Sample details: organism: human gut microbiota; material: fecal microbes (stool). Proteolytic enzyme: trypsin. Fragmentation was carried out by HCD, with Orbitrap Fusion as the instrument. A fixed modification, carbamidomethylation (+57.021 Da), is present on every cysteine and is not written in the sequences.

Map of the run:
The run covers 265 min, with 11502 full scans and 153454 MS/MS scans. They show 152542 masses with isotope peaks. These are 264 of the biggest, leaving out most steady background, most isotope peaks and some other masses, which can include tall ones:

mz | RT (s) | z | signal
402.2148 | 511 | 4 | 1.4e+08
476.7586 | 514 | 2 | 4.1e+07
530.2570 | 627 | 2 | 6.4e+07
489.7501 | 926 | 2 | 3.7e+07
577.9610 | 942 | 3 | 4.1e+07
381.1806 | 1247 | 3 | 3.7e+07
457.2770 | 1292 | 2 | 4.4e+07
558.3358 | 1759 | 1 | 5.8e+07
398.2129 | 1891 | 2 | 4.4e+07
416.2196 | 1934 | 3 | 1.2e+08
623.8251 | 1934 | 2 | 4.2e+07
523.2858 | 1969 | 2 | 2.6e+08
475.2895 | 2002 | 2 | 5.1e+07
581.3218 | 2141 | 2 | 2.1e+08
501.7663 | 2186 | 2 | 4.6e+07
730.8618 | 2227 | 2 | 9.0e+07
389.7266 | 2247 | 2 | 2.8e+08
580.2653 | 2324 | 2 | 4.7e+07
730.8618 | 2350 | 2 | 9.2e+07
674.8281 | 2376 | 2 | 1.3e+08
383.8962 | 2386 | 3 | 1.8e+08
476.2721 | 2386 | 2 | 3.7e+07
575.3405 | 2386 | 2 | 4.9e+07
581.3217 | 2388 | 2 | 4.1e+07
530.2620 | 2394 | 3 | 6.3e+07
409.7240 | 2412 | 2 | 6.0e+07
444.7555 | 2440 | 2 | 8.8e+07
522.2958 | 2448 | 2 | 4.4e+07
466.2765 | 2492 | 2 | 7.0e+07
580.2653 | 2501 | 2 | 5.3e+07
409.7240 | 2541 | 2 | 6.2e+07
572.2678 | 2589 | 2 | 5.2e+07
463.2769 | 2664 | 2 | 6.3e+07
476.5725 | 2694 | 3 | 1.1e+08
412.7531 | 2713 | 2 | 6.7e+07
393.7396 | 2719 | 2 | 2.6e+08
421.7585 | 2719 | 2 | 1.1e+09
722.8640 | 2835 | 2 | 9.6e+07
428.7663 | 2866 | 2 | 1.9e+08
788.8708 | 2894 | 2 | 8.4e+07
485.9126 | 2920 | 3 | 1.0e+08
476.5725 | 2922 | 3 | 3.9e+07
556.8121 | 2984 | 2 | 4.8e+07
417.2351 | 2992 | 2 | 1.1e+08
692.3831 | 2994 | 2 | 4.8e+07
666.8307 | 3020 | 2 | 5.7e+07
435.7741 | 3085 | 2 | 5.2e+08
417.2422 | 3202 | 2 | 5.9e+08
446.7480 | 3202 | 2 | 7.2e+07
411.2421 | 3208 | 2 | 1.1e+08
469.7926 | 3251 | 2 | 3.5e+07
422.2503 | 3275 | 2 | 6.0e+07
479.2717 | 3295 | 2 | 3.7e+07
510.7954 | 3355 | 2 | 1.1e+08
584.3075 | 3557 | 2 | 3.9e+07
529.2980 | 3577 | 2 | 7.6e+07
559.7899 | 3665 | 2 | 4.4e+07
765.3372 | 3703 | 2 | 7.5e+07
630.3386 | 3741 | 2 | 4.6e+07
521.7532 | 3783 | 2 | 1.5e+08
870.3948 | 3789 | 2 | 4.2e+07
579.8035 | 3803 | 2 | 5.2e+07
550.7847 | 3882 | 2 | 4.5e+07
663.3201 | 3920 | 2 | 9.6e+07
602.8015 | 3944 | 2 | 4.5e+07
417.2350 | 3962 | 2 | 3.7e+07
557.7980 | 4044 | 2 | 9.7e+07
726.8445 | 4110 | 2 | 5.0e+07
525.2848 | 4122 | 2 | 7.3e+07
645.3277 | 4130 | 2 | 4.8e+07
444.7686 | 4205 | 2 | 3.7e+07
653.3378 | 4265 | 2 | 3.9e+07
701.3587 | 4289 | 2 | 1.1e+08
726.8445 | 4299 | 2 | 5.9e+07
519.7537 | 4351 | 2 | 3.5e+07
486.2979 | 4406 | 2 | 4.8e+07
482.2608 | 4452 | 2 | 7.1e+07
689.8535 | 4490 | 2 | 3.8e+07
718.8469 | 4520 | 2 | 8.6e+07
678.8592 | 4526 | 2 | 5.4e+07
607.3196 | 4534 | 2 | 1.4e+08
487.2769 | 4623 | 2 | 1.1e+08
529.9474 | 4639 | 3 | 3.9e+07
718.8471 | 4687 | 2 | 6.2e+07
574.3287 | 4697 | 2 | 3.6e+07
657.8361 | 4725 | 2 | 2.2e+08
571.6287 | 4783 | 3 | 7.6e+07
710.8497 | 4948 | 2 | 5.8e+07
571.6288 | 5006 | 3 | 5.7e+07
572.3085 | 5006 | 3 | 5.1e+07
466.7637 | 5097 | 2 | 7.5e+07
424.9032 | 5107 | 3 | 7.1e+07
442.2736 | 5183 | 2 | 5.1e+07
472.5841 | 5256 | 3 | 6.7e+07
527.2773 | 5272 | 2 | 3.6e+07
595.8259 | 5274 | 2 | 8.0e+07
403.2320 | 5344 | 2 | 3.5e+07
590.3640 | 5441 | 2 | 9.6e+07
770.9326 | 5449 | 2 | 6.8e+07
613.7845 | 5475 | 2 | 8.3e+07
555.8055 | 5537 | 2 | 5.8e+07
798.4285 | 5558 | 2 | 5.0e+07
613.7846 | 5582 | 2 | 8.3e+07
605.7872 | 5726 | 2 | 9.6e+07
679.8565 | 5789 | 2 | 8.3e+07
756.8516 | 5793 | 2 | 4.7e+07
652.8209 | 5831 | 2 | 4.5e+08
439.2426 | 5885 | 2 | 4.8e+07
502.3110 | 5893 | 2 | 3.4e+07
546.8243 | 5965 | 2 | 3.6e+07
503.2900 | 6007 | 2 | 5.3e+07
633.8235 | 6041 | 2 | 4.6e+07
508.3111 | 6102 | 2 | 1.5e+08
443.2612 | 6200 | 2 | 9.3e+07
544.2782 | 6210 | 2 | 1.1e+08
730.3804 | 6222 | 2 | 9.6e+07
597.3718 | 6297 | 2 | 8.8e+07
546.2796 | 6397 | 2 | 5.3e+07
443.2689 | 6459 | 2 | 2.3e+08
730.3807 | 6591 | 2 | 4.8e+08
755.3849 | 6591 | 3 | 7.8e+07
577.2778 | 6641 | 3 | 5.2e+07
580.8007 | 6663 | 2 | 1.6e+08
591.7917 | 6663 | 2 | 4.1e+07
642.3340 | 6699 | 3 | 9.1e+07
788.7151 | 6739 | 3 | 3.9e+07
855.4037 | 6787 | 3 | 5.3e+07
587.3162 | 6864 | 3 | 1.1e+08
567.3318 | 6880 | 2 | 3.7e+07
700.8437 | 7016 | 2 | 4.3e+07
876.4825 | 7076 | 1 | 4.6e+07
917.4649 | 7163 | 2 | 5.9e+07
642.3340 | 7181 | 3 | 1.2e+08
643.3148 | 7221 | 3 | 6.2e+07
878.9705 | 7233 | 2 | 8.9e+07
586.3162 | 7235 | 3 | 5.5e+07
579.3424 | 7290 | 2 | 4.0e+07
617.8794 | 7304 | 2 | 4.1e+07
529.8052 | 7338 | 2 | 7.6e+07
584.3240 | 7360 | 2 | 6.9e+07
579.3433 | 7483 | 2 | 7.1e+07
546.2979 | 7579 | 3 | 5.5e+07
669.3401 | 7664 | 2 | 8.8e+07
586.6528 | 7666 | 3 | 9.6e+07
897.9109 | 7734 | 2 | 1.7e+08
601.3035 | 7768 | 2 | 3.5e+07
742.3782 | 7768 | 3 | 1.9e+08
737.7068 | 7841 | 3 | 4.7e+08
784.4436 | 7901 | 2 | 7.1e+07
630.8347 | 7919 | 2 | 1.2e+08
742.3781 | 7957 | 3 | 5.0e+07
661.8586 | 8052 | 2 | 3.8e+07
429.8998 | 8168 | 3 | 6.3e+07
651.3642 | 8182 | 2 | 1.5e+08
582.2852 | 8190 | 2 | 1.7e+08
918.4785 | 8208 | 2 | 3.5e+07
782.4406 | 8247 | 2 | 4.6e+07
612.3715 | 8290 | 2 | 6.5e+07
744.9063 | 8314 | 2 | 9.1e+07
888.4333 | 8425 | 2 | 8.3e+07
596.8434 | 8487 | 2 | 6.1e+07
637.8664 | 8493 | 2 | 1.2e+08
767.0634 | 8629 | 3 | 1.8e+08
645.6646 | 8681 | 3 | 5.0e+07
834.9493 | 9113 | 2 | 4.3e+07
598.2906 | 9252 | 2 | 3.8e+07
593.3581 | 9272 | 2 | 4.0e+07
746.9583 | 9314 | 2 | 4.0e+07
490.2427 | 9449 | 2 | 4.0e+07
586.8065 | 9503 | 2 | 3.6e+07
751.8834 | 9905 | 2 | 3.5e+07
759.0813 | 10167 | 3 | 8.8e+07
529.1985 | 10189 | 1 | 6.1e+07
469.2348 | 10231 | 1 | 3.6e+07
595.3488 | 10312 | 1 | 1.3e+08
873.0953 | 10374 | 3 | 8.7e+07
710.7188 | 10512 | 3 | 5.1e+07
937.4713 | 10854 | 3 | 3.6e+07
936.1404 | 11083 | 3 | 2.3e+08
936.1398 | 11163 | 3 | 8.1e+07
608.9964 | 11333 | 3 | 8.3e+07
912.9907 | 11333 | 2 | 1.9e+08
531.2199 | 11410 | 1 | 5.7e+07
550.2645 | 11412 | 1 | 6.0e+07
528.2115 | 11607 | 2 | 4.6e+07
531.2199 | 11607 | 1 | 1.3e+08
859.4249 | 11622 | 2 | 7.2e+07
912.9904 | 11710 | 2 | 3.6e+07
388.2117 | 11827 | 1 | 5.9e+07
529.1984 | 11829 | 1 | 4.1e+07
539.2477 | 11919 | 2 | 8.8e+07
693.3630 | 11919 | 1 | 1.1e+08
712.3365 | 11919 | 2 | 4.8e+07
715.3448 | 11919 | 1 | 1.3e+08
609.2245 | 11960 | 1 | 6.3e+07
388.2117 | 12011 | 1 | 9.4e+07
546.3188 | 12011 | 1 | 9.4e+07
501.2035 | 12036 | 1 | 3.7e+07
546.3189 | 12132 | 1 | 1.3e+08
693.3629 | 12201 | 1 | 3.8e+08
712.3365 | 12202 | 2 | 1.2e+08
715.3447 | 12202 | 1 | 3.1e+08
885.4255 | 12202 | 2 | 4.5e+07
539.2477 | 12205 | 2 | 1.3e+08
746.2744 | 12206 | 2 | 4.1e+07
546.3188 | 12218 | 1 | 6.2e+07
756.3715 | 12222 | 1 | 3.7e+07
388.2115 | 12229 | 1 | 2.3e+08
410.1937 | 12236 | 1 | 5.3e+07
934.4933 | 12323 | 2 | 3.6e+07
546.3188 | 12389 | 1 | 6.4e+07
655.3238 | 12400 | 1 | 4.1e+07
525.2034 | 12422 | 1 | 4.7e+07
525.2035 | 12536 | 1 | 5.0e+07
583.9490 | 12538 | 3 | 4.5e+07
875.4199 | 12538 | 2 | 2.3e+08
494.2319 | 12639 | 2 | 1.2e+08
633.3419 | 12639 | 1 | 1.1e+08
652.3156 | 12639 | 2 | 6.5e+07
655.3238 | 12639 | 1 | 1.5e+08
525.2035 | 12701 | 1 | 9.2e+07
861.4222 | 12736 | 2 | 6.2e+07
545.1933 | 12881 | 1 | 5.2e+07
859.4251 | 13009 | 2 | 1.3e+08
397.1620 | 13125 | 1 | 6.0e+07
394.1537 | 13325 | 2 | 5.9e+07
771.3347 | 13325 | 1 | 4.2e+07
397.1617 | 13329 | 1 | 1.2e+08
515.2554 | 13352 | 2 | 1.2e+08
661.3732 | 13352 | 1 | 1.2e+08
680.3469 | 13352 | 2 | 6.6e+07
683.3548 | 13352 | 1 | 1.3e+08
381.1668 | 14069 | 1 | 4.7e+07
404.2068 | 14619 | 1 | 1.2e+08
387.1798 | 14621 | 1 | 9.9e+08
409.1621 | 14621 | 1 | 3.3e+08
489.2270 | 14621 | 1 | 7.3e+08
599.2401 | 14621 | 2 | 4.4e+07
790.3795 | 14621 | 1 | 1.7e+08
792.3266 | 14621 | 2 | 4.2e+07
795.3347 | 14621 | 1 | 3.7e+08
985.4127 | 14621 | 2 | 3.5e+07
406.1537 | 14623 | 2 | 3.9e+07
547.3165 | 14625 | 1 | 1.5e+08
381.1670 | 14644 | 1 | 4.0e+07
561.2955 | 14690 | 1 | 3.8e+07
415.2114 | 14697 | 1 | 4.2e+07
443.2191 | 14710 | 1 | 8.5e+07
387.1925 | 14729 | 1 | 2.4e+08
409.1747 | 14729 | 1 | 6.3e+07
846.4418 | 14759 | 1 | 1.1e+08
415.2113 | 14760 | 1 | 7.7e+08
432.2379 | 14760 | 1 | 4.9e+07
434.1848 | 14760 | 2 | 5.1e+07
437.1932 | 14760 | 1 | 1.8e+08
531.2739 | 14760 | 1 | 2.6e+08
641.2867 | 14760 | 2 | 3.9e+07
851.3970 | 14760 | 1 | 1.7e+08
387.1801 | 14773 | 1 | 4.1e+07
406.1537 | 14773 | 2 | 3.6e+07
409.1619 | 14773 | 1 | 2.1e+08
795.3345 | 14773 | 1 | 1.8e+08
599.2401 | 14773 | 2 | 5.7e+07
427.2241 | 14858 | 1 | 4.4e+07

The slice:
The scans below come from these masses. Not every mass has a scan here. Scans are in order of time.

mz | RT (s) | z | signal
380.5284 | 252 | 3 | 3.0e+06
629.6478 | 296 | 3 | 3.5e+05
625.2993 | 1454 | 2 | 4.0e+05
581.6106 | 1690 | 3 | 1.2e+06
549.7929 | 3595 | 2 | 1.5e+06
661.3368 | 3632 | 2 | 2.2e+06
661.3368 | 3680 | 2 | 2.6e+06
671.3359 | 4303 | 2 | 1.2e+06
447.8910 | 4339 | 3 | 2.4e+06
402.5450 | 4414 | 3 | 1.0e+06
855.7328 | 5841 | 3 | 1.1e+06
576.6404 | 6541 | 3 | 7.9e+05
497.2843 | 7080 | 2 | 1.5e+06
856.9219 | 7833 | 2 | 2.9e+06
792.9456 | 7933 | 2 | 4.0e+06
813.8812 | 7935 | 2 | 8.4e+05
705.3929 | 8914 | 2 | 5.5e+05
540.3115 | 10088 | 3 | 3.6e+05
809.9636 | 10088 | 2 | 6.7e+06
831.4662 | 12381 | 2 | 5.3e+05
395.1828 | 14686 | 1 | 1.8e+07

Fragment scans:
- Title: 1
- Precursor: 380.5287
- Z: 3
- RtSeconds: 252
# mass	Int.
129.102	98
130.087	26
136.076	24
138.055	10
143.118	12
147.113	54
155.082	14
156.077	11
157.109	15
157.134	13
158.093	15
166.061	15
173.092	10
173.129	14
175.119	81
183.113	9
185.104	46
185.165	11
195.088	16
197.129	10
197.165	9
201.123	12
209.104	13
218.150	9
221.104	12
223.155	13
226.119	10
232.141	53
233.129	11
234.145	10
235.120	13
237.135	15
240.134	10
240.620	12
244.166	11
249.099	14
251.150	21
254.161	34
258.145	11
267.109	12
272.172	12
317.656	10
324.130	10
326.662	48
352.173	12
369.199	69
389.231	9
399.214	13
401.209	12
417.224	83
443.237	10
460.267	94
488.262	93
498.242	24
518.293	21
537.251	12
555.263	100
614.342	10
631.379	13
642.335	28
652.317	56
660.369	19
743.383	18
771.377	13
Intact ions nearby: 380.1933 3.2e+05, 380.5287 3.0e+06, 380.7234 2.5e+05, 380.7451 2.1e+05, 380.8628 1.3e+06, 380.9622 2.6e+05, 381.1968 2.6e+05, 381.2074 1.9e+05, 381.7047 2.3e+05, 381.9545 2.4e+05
Suggested sequence: RPYAPGEHGR (confidence 99%)
Fragment assignments:
ion	m/z
immonium Y	136.08
internal PG	155.08
y1-H2O	157.11
y1-NH3	158.09
y1	175.12
y3++	185.10
internal HG	195.09
internal APG	226.12
y2	232.14
b2-NH3	237.14
y4-H2O++	240.62
internal EH-H2O	249.10
b2	254.16
internal EH	267.11
y6-H2O++	317.66
internal GEH	324.13
y6++	326.66
y3-NH3	352.17
y3	369.20
a3	389.23
b3-H2O	399.21
b3	417.22
a4	460.27
b4	488.26
y4	498.24
y5-H2O	537.25
y5	555.26
a6	614.34
b6	642.34
y6	652.32
a7	743.38
b7	771.38

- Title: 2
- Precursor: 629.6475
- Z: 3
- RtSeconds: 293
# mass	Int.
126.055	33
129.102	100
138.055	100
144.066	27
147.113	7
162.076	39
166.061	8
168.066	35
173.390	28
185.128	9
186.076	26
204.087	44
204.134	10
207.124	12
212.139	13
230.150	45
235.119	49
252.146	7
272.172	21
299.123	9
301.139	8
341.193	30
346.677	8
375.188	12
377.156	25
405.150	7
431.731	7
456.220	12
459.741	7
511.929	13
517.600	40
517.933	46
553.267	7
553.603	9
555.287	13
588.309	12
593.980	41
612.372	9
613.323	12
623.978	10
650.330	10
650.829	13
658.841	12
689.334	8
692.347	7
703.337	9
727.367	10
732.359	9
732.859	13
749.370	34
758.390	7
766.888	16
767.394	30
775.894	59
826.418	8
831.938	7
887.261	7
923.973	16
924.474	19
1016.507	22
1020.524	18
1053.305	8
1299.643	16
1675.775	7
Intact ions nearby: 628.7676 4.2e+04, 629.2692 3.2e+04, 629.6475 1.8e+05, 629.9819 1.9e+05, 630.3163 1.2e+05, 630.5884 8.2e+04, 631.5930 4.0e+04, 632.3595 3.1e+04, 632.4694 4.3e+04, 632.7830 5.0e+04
Suggested sequence: N[Deamidated]KPHCNIGTIGHVDHGK via the M+2 peak (confidence 55%); NKPHCNIGTIGHVDHGK via the M+3 peak (confidence 20%); NKPHCN[Deamidated]IGTIGHVDHGK via the M+2 peak (confidence 15%)
The 1 Da shift has two readings: isotope or deamidation.
Fragment assignments, taking the likeliest candidate:
ion	m/z
y1-H2O	129.10
y1	147.11
y2	204.13
y3	341.19
y6++	346.68
y7++	375.19
y8++	431.73
y4	456.22
y5	555.29
y6	692.35
y7	749.37
y10	1020.52

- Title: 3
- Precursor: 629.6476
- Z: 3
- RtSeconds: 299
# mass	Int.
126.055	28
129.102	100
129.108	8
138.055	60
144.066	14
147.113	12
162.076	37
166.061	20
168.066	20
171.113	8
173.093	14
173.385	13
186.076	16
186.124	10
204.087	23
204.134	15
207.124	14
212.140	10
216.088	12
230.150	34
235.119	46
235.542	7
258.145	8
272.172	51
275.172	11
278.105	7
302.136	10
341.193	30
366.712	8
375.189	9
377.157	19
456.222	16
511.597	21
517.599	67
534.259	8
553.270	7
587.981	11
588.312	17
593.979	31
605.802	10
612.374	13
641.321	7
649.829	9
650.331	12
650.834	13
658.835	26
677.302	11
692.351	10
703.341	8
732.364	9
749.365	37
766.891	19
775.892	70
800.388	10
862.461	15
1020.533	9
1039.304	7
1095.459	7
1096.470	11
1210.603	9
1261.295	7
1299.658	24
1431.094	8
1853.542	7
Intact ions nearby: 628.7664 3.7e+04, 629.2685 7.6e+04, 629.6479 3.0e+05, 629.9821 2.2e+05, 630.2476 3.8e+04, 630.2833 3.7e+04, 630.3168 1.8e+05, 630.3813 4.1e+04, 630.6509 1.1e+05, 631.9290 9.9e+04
Suggested sequence: N[Deamidated]KPHCNIGTIGHVDHGK via the M+2 peak (confidence 45%); NKPHCN[Deamidated]IGTIGHVDHGK via the M+2 peak (confidence 20%); NKPHCNIGTIGHVDHGK via the M+3 peak (confidence 20%)
The 1 Da shift has two readings: isotope or deamidation.
Fragment assignments, taking the likeliest candidate:
ion	m/z
y1-H2O	129.10
y1	147.11
y2-H2O	186.12
y2	204.13
y3	341.19
y7++	375.19
y4	456.22
y6	692.35
y7	749.37
y8	862.46
y10	1020.53

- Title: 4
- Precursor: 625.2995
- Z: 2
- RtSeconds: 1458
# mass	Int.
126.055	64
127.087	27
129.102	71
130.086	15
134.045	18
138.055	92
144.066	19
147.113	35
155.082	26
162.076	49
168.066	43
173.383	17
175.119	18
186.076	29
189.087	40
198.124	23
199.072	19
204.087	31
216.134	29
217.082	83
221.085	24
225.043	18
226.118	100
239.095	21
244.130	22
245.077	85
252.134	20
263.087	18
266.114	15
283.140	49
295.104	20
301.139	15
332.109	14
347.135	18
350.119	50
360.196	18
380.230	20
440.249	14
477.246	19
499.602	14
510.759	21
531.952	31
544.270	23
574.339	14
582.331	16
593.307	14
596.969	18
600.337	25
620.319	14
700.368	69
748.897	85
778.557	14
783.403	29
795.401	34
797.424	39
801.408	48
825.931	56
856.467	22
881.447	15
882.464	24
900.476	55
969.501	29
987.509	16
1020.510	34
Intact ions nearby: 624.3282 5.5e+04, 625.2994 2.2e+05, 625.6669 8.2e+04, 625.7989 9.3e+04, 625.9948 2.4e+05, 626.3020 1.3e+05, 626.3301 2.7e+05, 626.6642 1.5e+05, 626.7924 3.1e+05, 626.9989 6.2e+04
Suggested sequence: SKIEAAGGSVSED (confidence 99%)
Fragment assignments:
ion	m/z
y1	134.05
b2-H2O	198.12
b2	216.13
internal GSV-H2O	226.12
internal GSV	244.13
y2-H2O	245.08
y2	263.09
y3-H2O	332.11
y3	350.12
b4-H2O	440.25
b6	600.34
b9-H2O	783.40
b9	801.41
b10-H2O	882.46
b10	900.48
b11-H2O	969.50
b11	987.51

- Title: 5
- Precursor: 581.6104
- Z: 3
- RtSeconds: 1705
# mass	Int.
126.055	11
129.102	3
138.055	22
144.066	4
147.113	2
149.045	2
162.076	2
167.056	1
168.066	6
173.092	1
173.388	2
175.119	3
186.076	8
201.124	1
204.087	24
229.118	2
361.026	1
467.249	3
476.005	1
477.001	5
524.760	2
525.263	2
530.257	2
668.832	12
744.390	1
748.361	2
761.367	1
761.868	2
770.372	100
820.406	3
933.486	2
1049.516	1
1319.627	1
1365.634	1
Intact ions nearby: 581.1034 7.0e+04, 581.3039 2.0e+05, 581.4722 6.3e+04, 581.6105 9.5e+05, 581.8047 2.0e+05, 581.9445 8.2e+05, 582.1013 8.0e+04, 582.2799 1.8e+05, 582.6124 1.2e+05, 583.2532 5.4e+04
Suggested sequence: not identified

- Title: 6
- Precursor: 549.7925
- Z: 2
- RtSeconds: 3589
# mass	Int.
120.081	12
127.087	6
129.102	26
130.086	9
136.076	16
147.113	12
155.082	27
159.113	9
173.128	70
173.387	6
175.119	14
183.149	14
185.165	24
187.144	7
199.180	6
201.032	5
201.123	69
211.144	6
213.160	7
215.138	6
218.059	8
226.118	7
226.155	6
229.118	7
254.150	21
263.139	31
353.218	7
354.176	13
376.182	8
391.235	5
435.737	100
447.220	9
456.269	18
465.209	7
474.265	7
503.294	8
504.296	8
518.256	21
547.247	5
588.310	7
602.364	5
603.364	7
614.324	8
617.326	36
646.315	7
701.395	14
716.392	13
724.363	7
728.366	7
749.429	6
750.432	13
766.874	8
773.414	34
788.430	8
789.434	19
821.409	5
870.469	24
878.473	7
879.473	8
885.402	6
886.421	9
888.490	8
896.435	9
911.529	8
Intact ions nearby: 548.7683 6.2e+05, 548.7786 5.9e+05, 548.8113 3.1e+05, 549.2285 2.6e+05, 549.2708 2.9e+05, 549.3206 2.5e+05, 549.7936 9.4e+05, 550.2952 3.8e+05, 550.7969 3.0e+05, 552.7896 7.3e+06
Suggested sequence: DLPGVVAANDK (confidence 99%)
Fragment assignments:
ion	m/z
y1-H2O	129.10
y1-NH3	130.09
y1	147.11
a2	201.12
b2	229.12
internal PGV	254.15
internal PGVV	353.22
y3	376.18
y9++	435.74
y4	447.22
y5	518.26
y6	617.33
y7	716.39
y8	773.41
y9	870.47

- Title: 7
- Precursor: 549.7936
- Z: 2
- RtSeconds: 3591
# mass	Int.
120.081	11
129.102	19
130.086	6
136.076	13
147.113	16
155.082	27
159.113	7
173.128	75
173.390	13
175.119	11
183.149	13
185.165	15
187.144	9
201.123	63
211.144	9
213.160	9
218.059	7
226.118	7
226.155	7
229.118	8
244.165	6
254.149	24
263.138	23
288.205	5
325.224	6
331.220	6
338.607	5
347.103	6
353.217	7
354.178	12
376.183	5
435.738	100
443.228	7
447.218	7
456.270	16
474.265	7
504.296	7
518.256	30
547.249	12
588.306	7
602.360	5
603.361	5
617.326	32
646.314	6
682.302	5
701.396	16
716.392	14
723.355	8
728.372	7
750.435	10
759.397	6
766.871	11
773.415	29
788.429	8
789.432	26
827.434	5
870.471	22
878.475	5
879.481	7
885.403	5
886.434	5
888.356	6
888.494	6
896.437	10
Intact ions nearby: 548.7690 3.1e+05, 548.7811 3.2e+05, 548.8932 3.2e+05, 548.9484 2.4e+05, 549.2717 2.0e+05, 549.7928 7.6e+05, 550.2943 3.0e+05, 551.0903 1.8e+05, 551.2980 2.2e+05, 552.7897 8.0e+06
The same precursor as scan 6 and at about the same time. Recurring here: that scan's y3, y4, y5, y6, y7, y8, y9 and y9++.
Suggested sequence: DLPGVVAANDK (confidence 99%)
Fragment assignments:
ion	m/z
y1-H2O	129.10
y1-NH3	130.09
y1	147.11
a2	201.12
b2	229.12
internal PGV	254.15
internal PGVV	353.22
y3	376.18
y9++	435.74
y4	447.22
y5	518.26
y6	617.33
y7	716.39
y8	773.42
y9	870.47

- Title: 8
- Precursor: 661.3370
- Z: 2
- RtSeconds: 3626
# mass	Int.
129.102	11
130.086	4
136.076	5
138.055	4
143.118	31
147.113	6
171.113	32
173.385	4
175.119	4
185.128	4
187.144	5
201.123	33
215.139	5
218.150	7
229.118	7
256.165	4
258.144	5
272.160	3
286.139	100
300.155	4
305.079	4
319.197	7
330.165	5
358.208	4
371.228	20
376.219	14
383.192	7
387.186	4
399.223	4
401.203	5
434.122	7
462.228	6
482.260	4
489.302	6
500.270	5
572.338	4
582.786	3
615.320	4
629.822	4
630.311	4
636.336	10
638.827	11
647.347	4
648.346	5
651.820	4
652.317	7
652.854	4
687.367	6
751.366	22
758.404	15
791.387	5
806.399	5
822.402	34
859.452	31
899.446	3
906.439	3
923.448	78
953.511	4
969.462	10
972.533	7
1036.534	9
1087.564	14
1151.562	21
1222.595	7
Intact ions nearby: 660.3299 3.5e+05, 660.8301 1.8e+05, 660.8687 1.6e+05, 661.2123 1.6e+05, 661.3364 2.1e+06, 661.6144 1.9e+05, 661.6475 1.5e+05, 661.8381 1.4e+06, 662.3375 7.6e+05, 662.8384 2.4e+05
Suggested sequence: VADVEAM[Dioxidation]VEKAK (confidence 40%)
Fragment assignments:
ion	m/z
y1-H2O	129.10
y1-NH3	130.09
a2	143.12
y1	147.11
b2	171.11
y2-NH3	201.12
y2	218.15
a3	258.14
b3	286.14
internal VEA	300.16
y9	1036.53
y10	1151.56
y11	1222.60

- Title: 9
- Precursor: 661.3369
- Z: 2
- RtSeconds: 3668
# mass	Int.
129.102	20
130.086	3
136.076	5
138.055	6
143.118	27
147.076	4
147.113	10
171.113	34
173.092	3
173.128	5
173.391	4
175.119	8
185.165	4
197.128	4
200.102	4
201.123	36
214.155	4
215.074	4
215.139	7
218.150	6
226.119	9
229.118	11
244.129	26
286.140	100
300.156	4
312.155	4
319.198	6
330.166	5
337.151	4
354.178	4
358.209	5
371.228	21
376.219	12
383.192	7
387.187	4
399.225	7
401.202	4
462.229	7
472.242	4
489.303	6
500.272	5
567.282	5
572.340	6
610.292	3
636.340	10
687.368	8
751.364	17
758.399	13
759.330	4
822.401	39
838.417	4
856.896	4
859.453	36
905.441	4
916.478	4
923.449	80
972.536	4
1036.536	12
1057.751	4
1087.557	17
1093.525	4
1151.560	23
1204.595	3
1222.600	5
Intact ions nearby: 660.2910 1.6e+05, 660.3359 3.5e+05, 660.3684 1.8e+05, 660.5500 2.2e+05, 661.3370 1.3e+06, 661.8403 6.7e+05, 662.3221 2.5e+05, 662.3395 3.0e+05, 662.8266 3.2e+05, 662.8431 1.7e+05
Suggested sequence: VADVEAM[Dioxidation]VEKAK (confidence 40%)
Fragment assignments:
ion	m/z
y1-H2O	129.10
y1-NH3	130.09
a2	143.12
y1	147.11
b2	171.11
y2-NH3	201.12
y2	218.15
b3	286.14
internal VEA	300.16
b6-H2O	567.28
y9	1036.54
y10	1151.56
y11-H2O	1204.60
y11	1222.60

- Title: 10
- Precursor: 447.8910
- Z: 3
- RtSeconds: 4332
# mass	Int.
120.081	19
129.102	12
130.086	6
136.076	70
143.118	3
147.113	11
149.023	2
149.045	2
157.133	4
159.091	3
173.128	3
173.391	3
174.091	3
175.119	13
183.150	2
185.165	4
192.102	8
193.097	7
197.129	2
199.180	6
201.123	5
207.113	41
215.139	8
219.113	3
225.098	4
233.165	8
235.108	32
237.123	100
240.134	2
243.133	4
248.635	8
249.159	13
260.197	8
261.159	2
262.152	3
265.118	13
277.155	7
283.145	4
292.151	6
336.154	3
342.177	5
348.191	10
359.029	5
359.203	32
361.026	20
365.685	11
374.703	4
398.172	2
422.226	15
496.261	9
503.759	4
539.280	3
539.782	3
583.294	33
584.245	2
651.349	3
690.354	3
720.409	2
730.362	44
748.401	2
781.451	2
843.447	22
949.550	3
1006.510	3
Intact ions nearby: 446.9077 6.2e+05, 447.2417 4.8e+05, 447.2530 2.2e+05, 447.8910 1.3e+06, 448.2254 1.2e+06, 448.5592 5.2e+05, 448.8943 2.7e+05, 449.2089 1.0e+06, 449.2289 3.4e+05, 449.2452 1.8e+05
Suggested sequence: TYAYLFSHPSR (confidence 99%)
Fragment assignments:
ion	m/z
immonium F	120.08
immonium Y	136.08
y1	175.12
internal YA-CO	207.11
internal SH	225.10
internal LF-CO	233.17
internal YA	235.11
a2	237.12
y4++	248.64
internal YL-CO	249.16
internal LF	261.16
y2	262.15
b2	265.12
internal YL	277.16
y5-H2O++	283.15
y5++	292.15
b3	336.15
y3-NH3	342.18
internal AYL	348.19
y3	359.20
y6++	365.69
internal YAY	398.17
y7++	422.23
y4	496.26
y8++	503.76
y9++	539.28
y9++ isotope	539.78
y5	583.29
y6	730.36
y7	843.45
y8	1006.51

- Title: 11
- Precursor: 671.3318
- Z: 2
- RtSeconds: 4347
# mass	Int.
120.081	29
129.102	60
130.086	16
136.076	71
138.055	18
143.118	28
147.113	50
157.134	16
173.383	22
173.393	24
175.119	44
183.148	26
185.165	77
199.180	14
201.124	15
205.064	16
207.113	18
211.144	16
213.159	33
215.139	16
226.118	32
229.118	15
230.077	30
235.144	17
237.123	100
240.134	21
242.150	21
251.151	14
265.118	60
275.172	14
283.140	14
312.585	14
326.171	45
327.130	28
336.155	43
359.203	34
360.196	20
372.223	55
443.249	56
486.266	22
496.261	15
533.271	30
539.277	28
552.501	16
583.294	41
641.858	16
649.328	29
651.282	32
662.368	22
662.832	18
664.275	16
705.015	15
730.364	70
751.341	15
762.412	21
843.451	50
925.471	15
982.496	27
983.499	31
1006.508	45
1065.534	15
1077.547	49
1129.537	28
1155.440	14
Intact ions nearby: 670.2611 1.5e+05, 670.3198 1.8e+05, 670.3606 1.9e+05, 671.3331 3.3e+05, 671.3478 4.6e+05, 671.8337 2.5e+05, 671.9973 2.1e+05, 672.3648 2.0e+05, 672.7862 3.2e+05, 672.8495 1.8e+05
The same neutral mass as scan 10, at another charge and at about the same time. Shared peaks include that scan's y1, y3, y4, y5, y6, y7, y8 and y9++.
Suggested sequence: TYAYLFSHPSR (confidence 99%)
Fragment assignments:
ion	m/z
immonium F	120.08
immonium Y	136.08
y1	175.12
a2	237.12
b2	265.12
b3	336.16
y3	359.20
y4	496.26
y9++	539.28
y5	583.29
y6	730.36
y7	843.45
y8	1006.51
y9	1077.55

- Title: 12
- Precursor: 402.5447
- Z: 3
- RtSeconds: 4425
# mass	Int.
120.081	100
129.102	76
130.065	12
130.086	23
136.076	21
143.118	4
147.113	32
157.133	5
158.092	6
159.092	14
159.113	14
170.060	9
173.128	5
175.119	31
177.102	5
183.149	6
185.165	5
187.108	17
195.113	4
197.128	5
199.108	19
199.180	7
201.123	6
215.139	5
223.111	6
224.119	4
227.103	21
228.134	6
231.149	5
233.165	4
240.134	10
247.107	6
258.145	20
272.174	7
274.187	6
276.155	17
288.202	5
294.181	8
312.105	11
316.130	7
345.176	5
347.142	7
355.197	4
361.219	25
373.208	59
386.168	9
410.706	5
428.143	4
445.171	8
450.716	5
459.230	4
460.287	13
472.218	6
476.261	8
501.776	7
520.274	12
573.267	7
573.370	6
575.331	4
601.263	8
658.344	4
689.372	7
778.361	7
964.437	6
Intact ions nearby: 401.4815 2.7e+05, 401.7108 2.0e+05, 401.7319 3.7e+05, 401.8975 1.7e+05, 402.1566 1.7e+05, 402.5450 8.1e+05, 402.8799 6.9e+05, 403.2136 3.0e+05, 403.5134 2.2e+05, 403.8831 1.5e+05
Suggested sequence: IKWEEFPEK (confidence 99%)
Fragment assignments:
ion	m/z
immonium F	120.08
y1-H2O	129.10
y1-NH3	130.09
y1	147.11
immonium W	159.09
y3++	187.11
y2-H2O	258.15
y2	276.16
y3-H2O	355.20
y3	373.21
internal WEE	445.17
y4	520.27
internal KWEE	573.27
y6	778.36
y7	964.44

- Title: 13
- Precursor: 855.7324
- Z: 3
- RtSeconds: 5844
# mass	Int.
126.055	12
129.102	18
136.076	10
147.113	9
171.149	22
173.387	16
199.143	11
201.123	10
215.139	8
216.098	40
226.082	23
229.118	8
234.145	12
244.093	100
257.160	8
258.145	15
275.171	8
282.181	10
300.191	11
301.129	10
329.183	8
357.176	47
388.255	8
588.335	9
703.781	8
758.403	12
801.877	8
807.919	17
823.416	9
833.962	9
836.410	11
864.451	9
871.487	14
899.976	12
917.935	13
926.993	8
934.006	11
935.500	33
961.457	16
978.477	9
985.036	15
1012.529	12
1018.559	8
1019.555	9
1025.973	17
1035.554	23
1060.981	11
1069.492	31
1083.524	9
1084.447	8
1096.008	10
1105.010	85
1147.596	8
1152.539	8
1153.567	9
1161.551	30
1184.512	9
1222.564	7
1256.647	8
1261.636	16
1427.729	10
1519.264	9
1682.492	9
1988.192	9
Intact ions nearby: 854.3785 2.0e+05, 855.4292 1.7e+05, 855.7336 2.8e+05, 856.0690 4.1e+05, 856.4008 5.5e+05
Suggested sequence: NEIASESYDEATDKYTSTTALQK (confidence 99%)
Fragment assignments:
ion	m/z
y1-H2O	129.10
immonium Y	136.08
y1	147.11
a2	216.10
b2-H2O	226.08
b2	244.09
y2-H2O	257.16
y2-NH3	258.15
y2	275.17
a3	329.18
b3	357.18
y3	388.26
y15++	836.41
y16++	917.94
y17++	961.46
y9	1012.53
y18++	1025.97
y19-NH3++	1060.98
y19++	1069.49
y20-H2O++	1096.01
y20++	1105.01
y21-H2O++	1152.54
y21++	1161.55
y13	1427.73

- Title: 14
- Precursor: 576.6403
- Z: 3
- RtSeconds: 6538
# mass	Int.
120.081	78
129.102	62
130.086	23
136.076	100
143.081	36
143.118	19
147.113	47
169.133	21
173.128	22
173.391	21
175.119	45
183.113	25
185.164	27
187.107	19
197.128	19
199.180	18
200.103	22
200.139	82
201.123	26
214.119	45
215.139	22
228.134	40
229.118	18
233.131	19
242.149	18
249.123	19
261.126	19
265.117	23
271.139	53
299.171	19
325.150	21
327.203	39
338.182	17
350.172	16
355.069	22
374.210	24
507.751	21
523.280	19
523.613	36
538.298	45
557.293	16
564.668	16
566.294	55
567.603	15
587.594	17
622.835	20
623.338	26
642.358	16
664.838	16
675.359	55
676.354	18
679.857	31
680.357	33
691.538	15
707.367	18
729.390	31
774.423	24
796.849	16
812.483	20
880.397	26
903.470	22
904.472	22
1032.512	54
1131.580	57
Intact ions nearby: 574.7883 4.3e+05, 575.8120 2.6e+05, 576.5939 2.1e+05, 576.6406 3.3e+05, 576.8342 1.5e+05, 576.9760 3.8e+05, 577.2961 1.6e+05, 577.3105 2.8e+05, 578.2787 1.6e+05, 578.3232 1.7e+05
Suggested sequence: AAQVNIVEEVHTVYR (confidence 99%)
Fragment assignments:
ion	m/z
immonium Y	136.08
b2	143.08
y1	175.12
b3	271.14
internal AQV	299.17
internal VNI	327.20
y2	338.18
y8-H2O++	507.75
y4	538.30
y9-H2O++	557.29
y9++	566.29
y10++	622.84
y10++ isotope	623.34
y5	675.36
y11++	679.86
y11++ isotope	680.36
y12++	729.39
y6	774.42
y7	903.47
y7 isotope	904.47
y8	1032.51
y9	1131.58

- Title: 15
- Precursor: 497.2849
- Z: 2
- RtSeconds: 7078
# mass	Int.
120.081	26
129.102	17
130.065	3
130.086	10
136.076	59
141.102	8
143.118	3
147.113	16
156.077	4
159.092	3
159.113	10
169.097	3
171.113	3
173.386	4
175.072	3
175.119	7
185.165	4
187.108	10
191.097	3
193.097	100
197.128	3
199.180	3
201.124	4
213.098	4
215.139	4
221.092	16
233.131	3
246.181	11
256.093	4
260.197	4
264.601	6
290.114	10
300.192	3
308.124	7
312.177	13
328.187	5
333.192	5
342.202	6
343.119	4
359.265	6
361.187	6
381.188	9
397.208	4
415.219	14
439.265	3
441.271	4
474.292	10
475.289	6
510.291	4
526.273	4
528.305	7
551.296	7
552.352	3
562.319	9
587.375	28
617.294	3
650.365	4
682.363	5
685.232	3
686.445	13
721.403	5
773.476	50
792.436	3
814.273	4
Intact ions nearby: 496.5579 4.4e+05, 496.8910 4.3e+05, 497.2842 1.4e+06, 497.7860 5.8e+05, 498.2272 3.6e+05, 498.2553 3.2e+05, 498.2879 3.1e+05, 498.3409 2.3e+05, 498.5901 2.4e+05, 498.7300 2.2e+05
Suggested sequence: GYSVLDLVK (confidence 99%)
Fragment assignments:
ion	m/z
y1-H2O	129.10
y1-NH3	130.09
immonium Y	136.08
y1	147.11
internal SV-CO	159.11
internal SV-H2O	169.10
internal SV	187.11
a2	193.10
b2	221.09
y2	246.18
b3-H2O	290.11
internal SVL	300.19
b3	308.12
internal VLD	328.19
internal LDL	342.20
y3	359.27
internal SVLD	415.22
internal VLDL	441.27
y4	474.29
y5	587.38
b6-H2O	617.29
y6	686.45
y7	773.48

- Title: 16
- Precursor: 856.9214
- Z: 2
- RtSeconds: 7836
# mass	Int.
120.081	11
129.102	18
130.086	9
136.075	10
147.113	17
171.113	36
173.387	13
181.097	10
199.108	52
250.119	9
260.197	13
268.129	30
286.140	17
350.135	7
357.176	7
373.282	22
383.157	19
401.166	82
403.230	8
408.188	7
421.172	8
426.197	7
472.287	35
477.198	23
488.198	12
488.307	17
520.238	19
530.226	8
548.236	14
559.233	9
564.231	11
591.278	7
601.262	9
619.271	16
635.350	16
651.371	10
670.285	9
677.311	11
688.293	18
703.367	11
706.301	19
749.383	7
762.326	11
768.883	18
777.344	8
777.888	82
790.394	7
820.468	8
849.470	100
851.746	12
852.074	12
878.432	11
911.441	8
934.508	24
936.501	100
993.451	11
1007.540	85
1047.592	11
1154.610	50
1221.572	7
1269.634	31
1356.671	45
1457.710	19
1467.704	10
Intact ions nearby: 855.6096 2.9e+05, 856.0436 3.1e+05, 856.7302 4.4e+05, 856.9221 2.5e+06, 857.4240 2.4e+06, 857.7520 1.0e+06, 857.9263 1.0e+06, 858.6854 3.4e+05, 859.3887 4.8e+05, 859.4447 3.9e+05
Suggested sequence: ASPTSDFASPTYDLIK (confidence 99%)
Fragment assignments:
ion	m/z
immonium F	120.08
y1-H2O	129.10
y1-NH3	130.09
immonium Y	136.08
y1	147.11
internal PT-CO	171.11
internal PT-H2O	181.10
internal PT	199.11
y2	260.20
internal SPT-H2O	268.13
internal SPT	286.14
internal SDF	350.14
b4	357.18
y3	373.28
internal PTSD	401.17
internal SDFA	421.17
b5-H2O	426.20
internal PTYD	477.20
y4	488.31
internal PTSDF	548.24
b6	559.23
internal PTSDFA	619.27
y5	651.37
b7-H2O	688.29
internal PTYDLI	703.37
b7	706.30
y14-H2O++	768.88
b8	777.34
y14++	777.89
y7	849.47
y8	936.50
y9	1007.54
y10	1154.61
y11	1269.63
y12	1356.67
y13	1457.71

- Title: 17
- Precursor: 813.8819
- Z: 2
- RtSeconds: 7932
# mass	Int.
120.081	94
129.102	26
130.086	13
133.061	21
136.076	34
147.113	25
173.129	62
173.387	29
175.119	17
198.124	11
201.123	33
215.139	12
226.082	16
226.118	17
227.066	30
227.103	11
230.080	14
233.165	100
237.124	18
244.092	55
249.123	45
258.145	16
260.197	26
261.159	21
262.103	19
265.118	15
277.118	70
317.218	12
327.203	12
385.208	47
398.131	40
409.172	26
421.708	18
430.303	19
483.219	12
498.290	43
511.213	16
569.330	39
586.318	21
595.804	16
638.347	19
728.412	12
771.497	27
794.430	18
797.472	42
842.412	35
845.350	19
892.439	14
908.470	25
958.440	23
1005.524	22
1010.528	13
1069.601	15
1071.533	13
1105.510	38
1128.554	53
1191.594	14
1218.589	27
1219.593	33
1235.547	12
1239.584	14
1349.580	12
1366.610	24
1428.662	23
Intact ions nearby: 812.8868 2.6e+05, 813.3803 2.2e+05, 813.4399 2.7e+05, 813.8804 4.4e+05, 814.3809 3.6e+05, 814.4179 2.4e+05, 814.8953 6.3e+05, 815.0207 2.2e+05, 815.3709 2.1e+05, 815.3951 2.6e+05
Suggested sequence: FIGSSSHFGQGIFEN (confidence 75%)
Fragment assignments:
ion	m/z
immonium F	120.08
y1	133.06
a2	233.17
y2-H2O	244.09
internal IGS	258.15
b2	261.16
y2	262.10
y3	409.17
b11	1105.51
b12	1218.59
b12 isotope	1219.59
y13-NH3	1349.58
y13	1366.61

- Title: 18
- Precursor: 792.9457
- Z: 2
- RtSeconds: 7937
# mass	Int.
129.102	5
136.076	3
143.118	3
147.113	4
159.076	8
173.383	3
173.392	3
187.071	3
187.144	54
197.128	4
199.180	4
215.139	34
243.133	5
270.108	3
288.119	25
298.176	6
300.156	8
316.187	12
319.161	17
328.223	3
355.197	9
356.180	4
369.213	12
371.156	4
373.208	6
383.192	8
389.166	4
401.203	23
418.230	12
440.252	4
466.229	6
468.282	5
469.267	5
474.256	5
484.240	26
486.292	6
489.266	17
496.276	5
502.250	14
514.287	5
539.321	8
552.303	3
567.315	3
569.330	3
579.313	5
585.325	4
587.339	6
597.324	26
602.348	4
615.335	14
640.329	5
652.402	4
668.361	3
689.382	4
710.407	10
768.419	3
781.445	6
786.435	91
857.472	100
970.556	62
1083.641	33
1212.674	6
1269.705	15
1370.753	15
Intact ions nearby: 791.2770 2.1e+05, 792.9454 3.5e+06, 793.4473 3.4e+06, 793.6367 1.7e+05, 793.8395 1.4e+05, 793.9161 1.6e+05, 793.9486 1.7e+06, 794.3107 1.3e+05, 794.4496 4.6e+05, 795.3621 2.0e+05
Suggested sequence: no peptide assigned

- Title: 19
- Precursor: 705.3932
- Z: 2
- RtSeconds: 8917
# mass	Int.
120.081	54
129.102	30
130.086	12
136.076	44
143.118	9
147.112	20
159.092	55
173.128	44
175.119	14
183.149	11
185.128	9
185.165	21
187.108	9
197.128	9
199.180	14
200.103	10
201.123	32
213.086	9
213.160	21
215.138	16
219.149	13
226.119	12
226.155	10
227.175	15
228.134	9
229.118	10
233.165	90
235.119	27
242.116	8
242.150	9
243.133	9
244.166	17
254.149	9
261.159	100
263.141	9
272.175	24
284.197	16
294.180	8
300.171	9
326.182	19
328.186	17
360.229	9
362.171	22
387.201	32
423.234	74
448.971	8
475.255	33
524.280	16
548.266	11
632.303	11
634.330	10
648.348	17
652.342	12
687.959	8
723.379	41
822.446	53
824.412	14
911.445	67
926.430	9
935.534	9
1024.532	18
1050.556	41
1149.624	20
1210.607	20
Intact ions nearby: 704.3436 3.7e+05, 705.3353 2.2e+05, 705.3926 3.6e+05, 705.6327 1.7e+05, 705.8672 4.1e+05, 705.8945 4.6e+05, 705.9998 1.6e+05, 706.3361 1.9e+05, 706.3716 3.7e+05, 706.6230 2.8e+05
Suggested sequence: IFVDIVAQTPHIG (confidence 99%)
Fragment assignments:
ion	m/z
immonium F	120.08
internal IV-CO	185.17
internal AQ	200.10
internal DI-CO	201.12
internal IV	213.16
internal DI	229.12
a2	233.17
internal PH	235.12
b2	261.16
internal IVA	284.20
y3	326.18
internal VDI	328.19
b3	360.23
internal FVD	362.17
y4	423.23
b4	475.26
y5	524.28
y6-H2O	634.33
y6	652.34
y7	723.38
y8	822.45
y9	935.53
y10	1050.56
y11	1149.62

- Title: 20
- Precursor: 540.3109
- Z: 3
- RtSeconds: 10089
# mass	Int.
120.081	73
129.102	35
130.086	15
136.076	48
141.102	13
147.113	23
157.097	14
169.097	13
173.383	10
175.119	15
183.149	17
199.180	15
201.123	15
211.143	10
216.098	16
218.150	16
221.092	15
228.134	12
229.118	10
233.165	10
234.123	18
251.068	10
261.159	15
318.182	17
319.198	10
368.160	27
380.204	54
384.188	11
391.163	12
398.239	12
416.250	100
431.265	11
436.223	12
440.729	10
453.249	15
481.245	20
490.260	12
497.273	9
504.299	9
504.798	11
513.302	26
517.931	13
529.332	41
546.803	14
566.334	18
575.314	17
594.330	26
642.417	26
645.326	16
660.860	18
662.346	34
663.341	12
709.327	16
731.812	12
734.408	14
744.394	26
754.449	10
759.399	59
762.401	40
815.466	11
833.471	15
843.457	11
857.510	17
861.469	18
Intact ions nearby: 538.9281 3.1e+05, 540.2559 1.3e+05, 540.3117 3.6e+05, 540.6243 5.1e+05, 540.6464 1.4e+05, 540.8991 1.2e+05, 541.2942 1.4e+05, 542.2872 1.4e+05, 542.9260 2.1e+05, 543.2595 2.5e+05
Suggested sequence: YGFLLPASQIIPTAK (confidence 99%)
Fragment assignments:
ion	m/z
immonium F	120.08
y1-H2O	129.10
y1-NH3	130.09
immonium Y	136.08
internal PA-CO	141.10
y1	147.11
internal PA	169.10
internal LP-CO	183.15
y2-NH3	201.12
internal LP	211.14
internal SQ	216.10
y2	218.15
b2	221.09
internal FL-CO	233.17
internal FL	261.16
internal GFL	318.18
y3	319.20
b3	368.16
internal PASQ	384.19
y4-H2O	398.24
y4	416.25
internal GFLL	431.27
a4	453.25
b4	481.25
internal PASQI	497.27
y10-H2O++	504.30
y10-H2O++ isotope	504.80
y10++	513.30
y5	529.33
a5	566.33
b5	594.33
y6	642.42
y8	857.51

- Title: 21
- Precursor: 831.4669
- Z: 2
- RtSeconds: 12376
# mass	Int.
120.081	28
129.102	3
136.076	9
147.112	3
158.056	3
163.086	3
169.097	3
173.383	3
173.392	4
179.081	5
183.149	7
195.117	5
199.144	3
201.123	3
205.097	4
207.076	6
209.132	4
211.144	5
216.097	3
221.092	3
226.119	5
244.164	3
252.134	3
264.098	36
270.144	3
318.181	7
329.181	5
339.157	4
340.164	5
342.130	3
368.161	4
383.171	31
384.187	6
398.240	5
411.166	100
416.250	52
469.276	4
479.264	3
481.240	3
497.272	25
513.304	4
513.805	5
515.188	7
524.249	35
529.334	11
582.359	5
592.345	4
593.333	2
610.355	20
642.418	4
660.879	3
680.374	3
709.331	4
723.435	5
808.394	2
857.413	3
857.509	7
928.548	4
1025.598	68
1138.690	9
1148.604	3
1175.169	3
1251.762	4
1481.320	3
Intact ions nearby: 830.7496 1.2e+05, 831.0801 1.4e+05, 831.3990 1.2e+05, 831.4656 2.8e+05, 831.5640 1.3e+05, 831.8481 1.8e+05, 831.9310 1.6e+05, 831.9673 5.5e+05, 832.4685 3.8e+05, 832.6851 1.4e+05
Relative to scan 20, this peptide measures about 43.01 Da heavier. Recurring here: that scan's y1, y4, y5, y6, y8 and y10++. Moved by the same mass: that scan's b2 to 264.10, b3 to 411.17, b4 to 524.25.
Suggested sequence: [Carbamyl]-YGFLLPASQIIPTAK (confidence 90%)
Fragment assignments:
ion	m/z
immonium F	120.08
y1-H2O	129.10
immonium Y	136.08
y1	147.11
internal PA	169.10
a1	179.08
internal LP-CO	183.15
y2-NH3	201.12
internal GF	205.10
b1	207.08
internal LP	211.14
internal SQ	216.10
internal PTA-H2O	252.13
b2	264.10
internal PTA	270.14
internal GFL	318.18
internal SQI	329.18
a3	383.17
internal PASQ	384.19
y4-H2O	398.24
b3	411.17
y4	416.25
internal PASQI	497.27
y10++	513.30
y10++ isotope	513.81
b4	524.25
y5	529.33
internal PASQII	610.36
y6	642.42
y8	857.51
y9	928.55
y10	1025.60
y11	1138.69
y12	1251.76

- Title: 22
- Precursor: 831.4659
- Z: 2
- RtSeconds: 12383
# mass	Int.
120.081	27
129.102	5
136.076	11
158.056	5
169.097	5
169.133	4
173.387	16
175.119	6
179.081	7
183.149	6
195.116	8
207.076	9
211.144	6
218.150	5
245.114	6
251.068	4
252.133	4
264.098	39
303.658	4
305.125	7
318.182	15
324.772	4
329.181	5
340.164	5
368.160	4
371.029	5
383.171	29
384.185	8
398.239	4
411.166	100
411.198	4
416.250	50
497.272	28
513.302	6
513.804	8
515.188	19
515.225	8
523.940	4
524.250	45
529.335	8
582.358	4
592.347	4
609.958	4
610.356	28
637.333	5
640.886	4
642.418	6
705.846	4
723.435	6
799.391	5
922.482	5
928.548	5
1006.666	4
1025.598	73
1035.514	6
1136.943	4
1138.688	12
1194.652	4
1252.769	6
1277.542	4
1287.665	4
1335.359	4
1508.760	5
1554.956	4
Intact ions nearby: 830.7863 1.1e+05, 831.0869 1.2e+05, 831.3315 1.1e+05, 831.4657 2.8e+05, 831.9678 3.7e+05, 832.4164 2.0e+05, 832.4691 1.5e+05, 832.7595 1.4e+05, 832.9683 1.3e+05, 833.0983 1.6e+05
The same precursor as scan 21 and at about the same time. The peaks in common include scan 21's b4, y4, y5, y6, y9, y10, y10++ and y11.
Suggested sequence: [Carbamyl]-YGFLLPASQIIPTAK (confidence 90%)
Fragment assignments:
ion	m/z
immonium F	120.08
y1-H2O	129.10
immonium Y	136.08
internal PA	169.10
a1	179.08
internal LP-CO	183.15
b1	207.08
internal LP	211.14
y2	218.15
b2	264.10
internal GFL	318.18
internal SQI	329.18
a3	383.17
internal PASQ	384.19
y4-H2O	398.24
b3	411.17
y4	416.25
internal PASQI	497.27
y10++	513.30
b4	524.25
y5	529.34
internal PASQII	610.36
b5	637.33
y6	642.42
y9	928.55
y10	1025.60
y11	1138.69

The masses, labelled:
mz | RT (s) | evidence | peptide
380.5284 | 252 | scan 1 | RPYAPGEHGR
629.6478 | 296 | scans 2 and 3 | N[Deamidated]KPHCNIGTIGHVDHGK via the M+2 peak (uncertain)
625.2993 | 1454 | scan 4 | SKIEAAGGSVSED
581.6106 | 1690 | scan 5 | unknown
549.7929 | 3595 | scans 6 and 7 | DLPGVVAANDK
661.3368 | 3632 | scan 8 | VADVEAM[Dioxidation]VEKAK (only a guess)
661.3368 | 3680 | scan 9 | VADVEAM[Dioxidation]VEKAK (only a guess)
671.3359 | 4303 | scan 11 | TYAYLFSHPSR
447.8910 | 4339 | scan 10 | TYAYLFSHPSR
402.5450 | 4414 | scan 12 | IKWEEFPEK
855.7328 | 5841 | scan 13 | NEIASESYDEATDKYTSTTALQK
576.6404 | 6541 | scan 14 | AAQVNIVEEVHTVYR
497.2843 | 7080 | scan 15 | GYSVLDLVK
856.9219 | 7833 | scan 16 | ASPTSDFASPTYDLIK
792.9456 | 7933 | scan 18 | unknown
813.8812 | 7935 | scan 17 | FIGSSSHFGQGIFEN (uncertain)
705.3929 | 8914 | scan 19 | IFVDIVAQTPHIG
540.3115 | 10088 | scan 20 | YGFLLPASQIIPTAK
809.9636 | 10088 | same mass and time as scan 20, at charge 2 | YGFLLPASQIIPTAK
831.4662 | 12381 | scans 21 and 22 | [Carbamyl]-YGFLLPASQIIPTAK
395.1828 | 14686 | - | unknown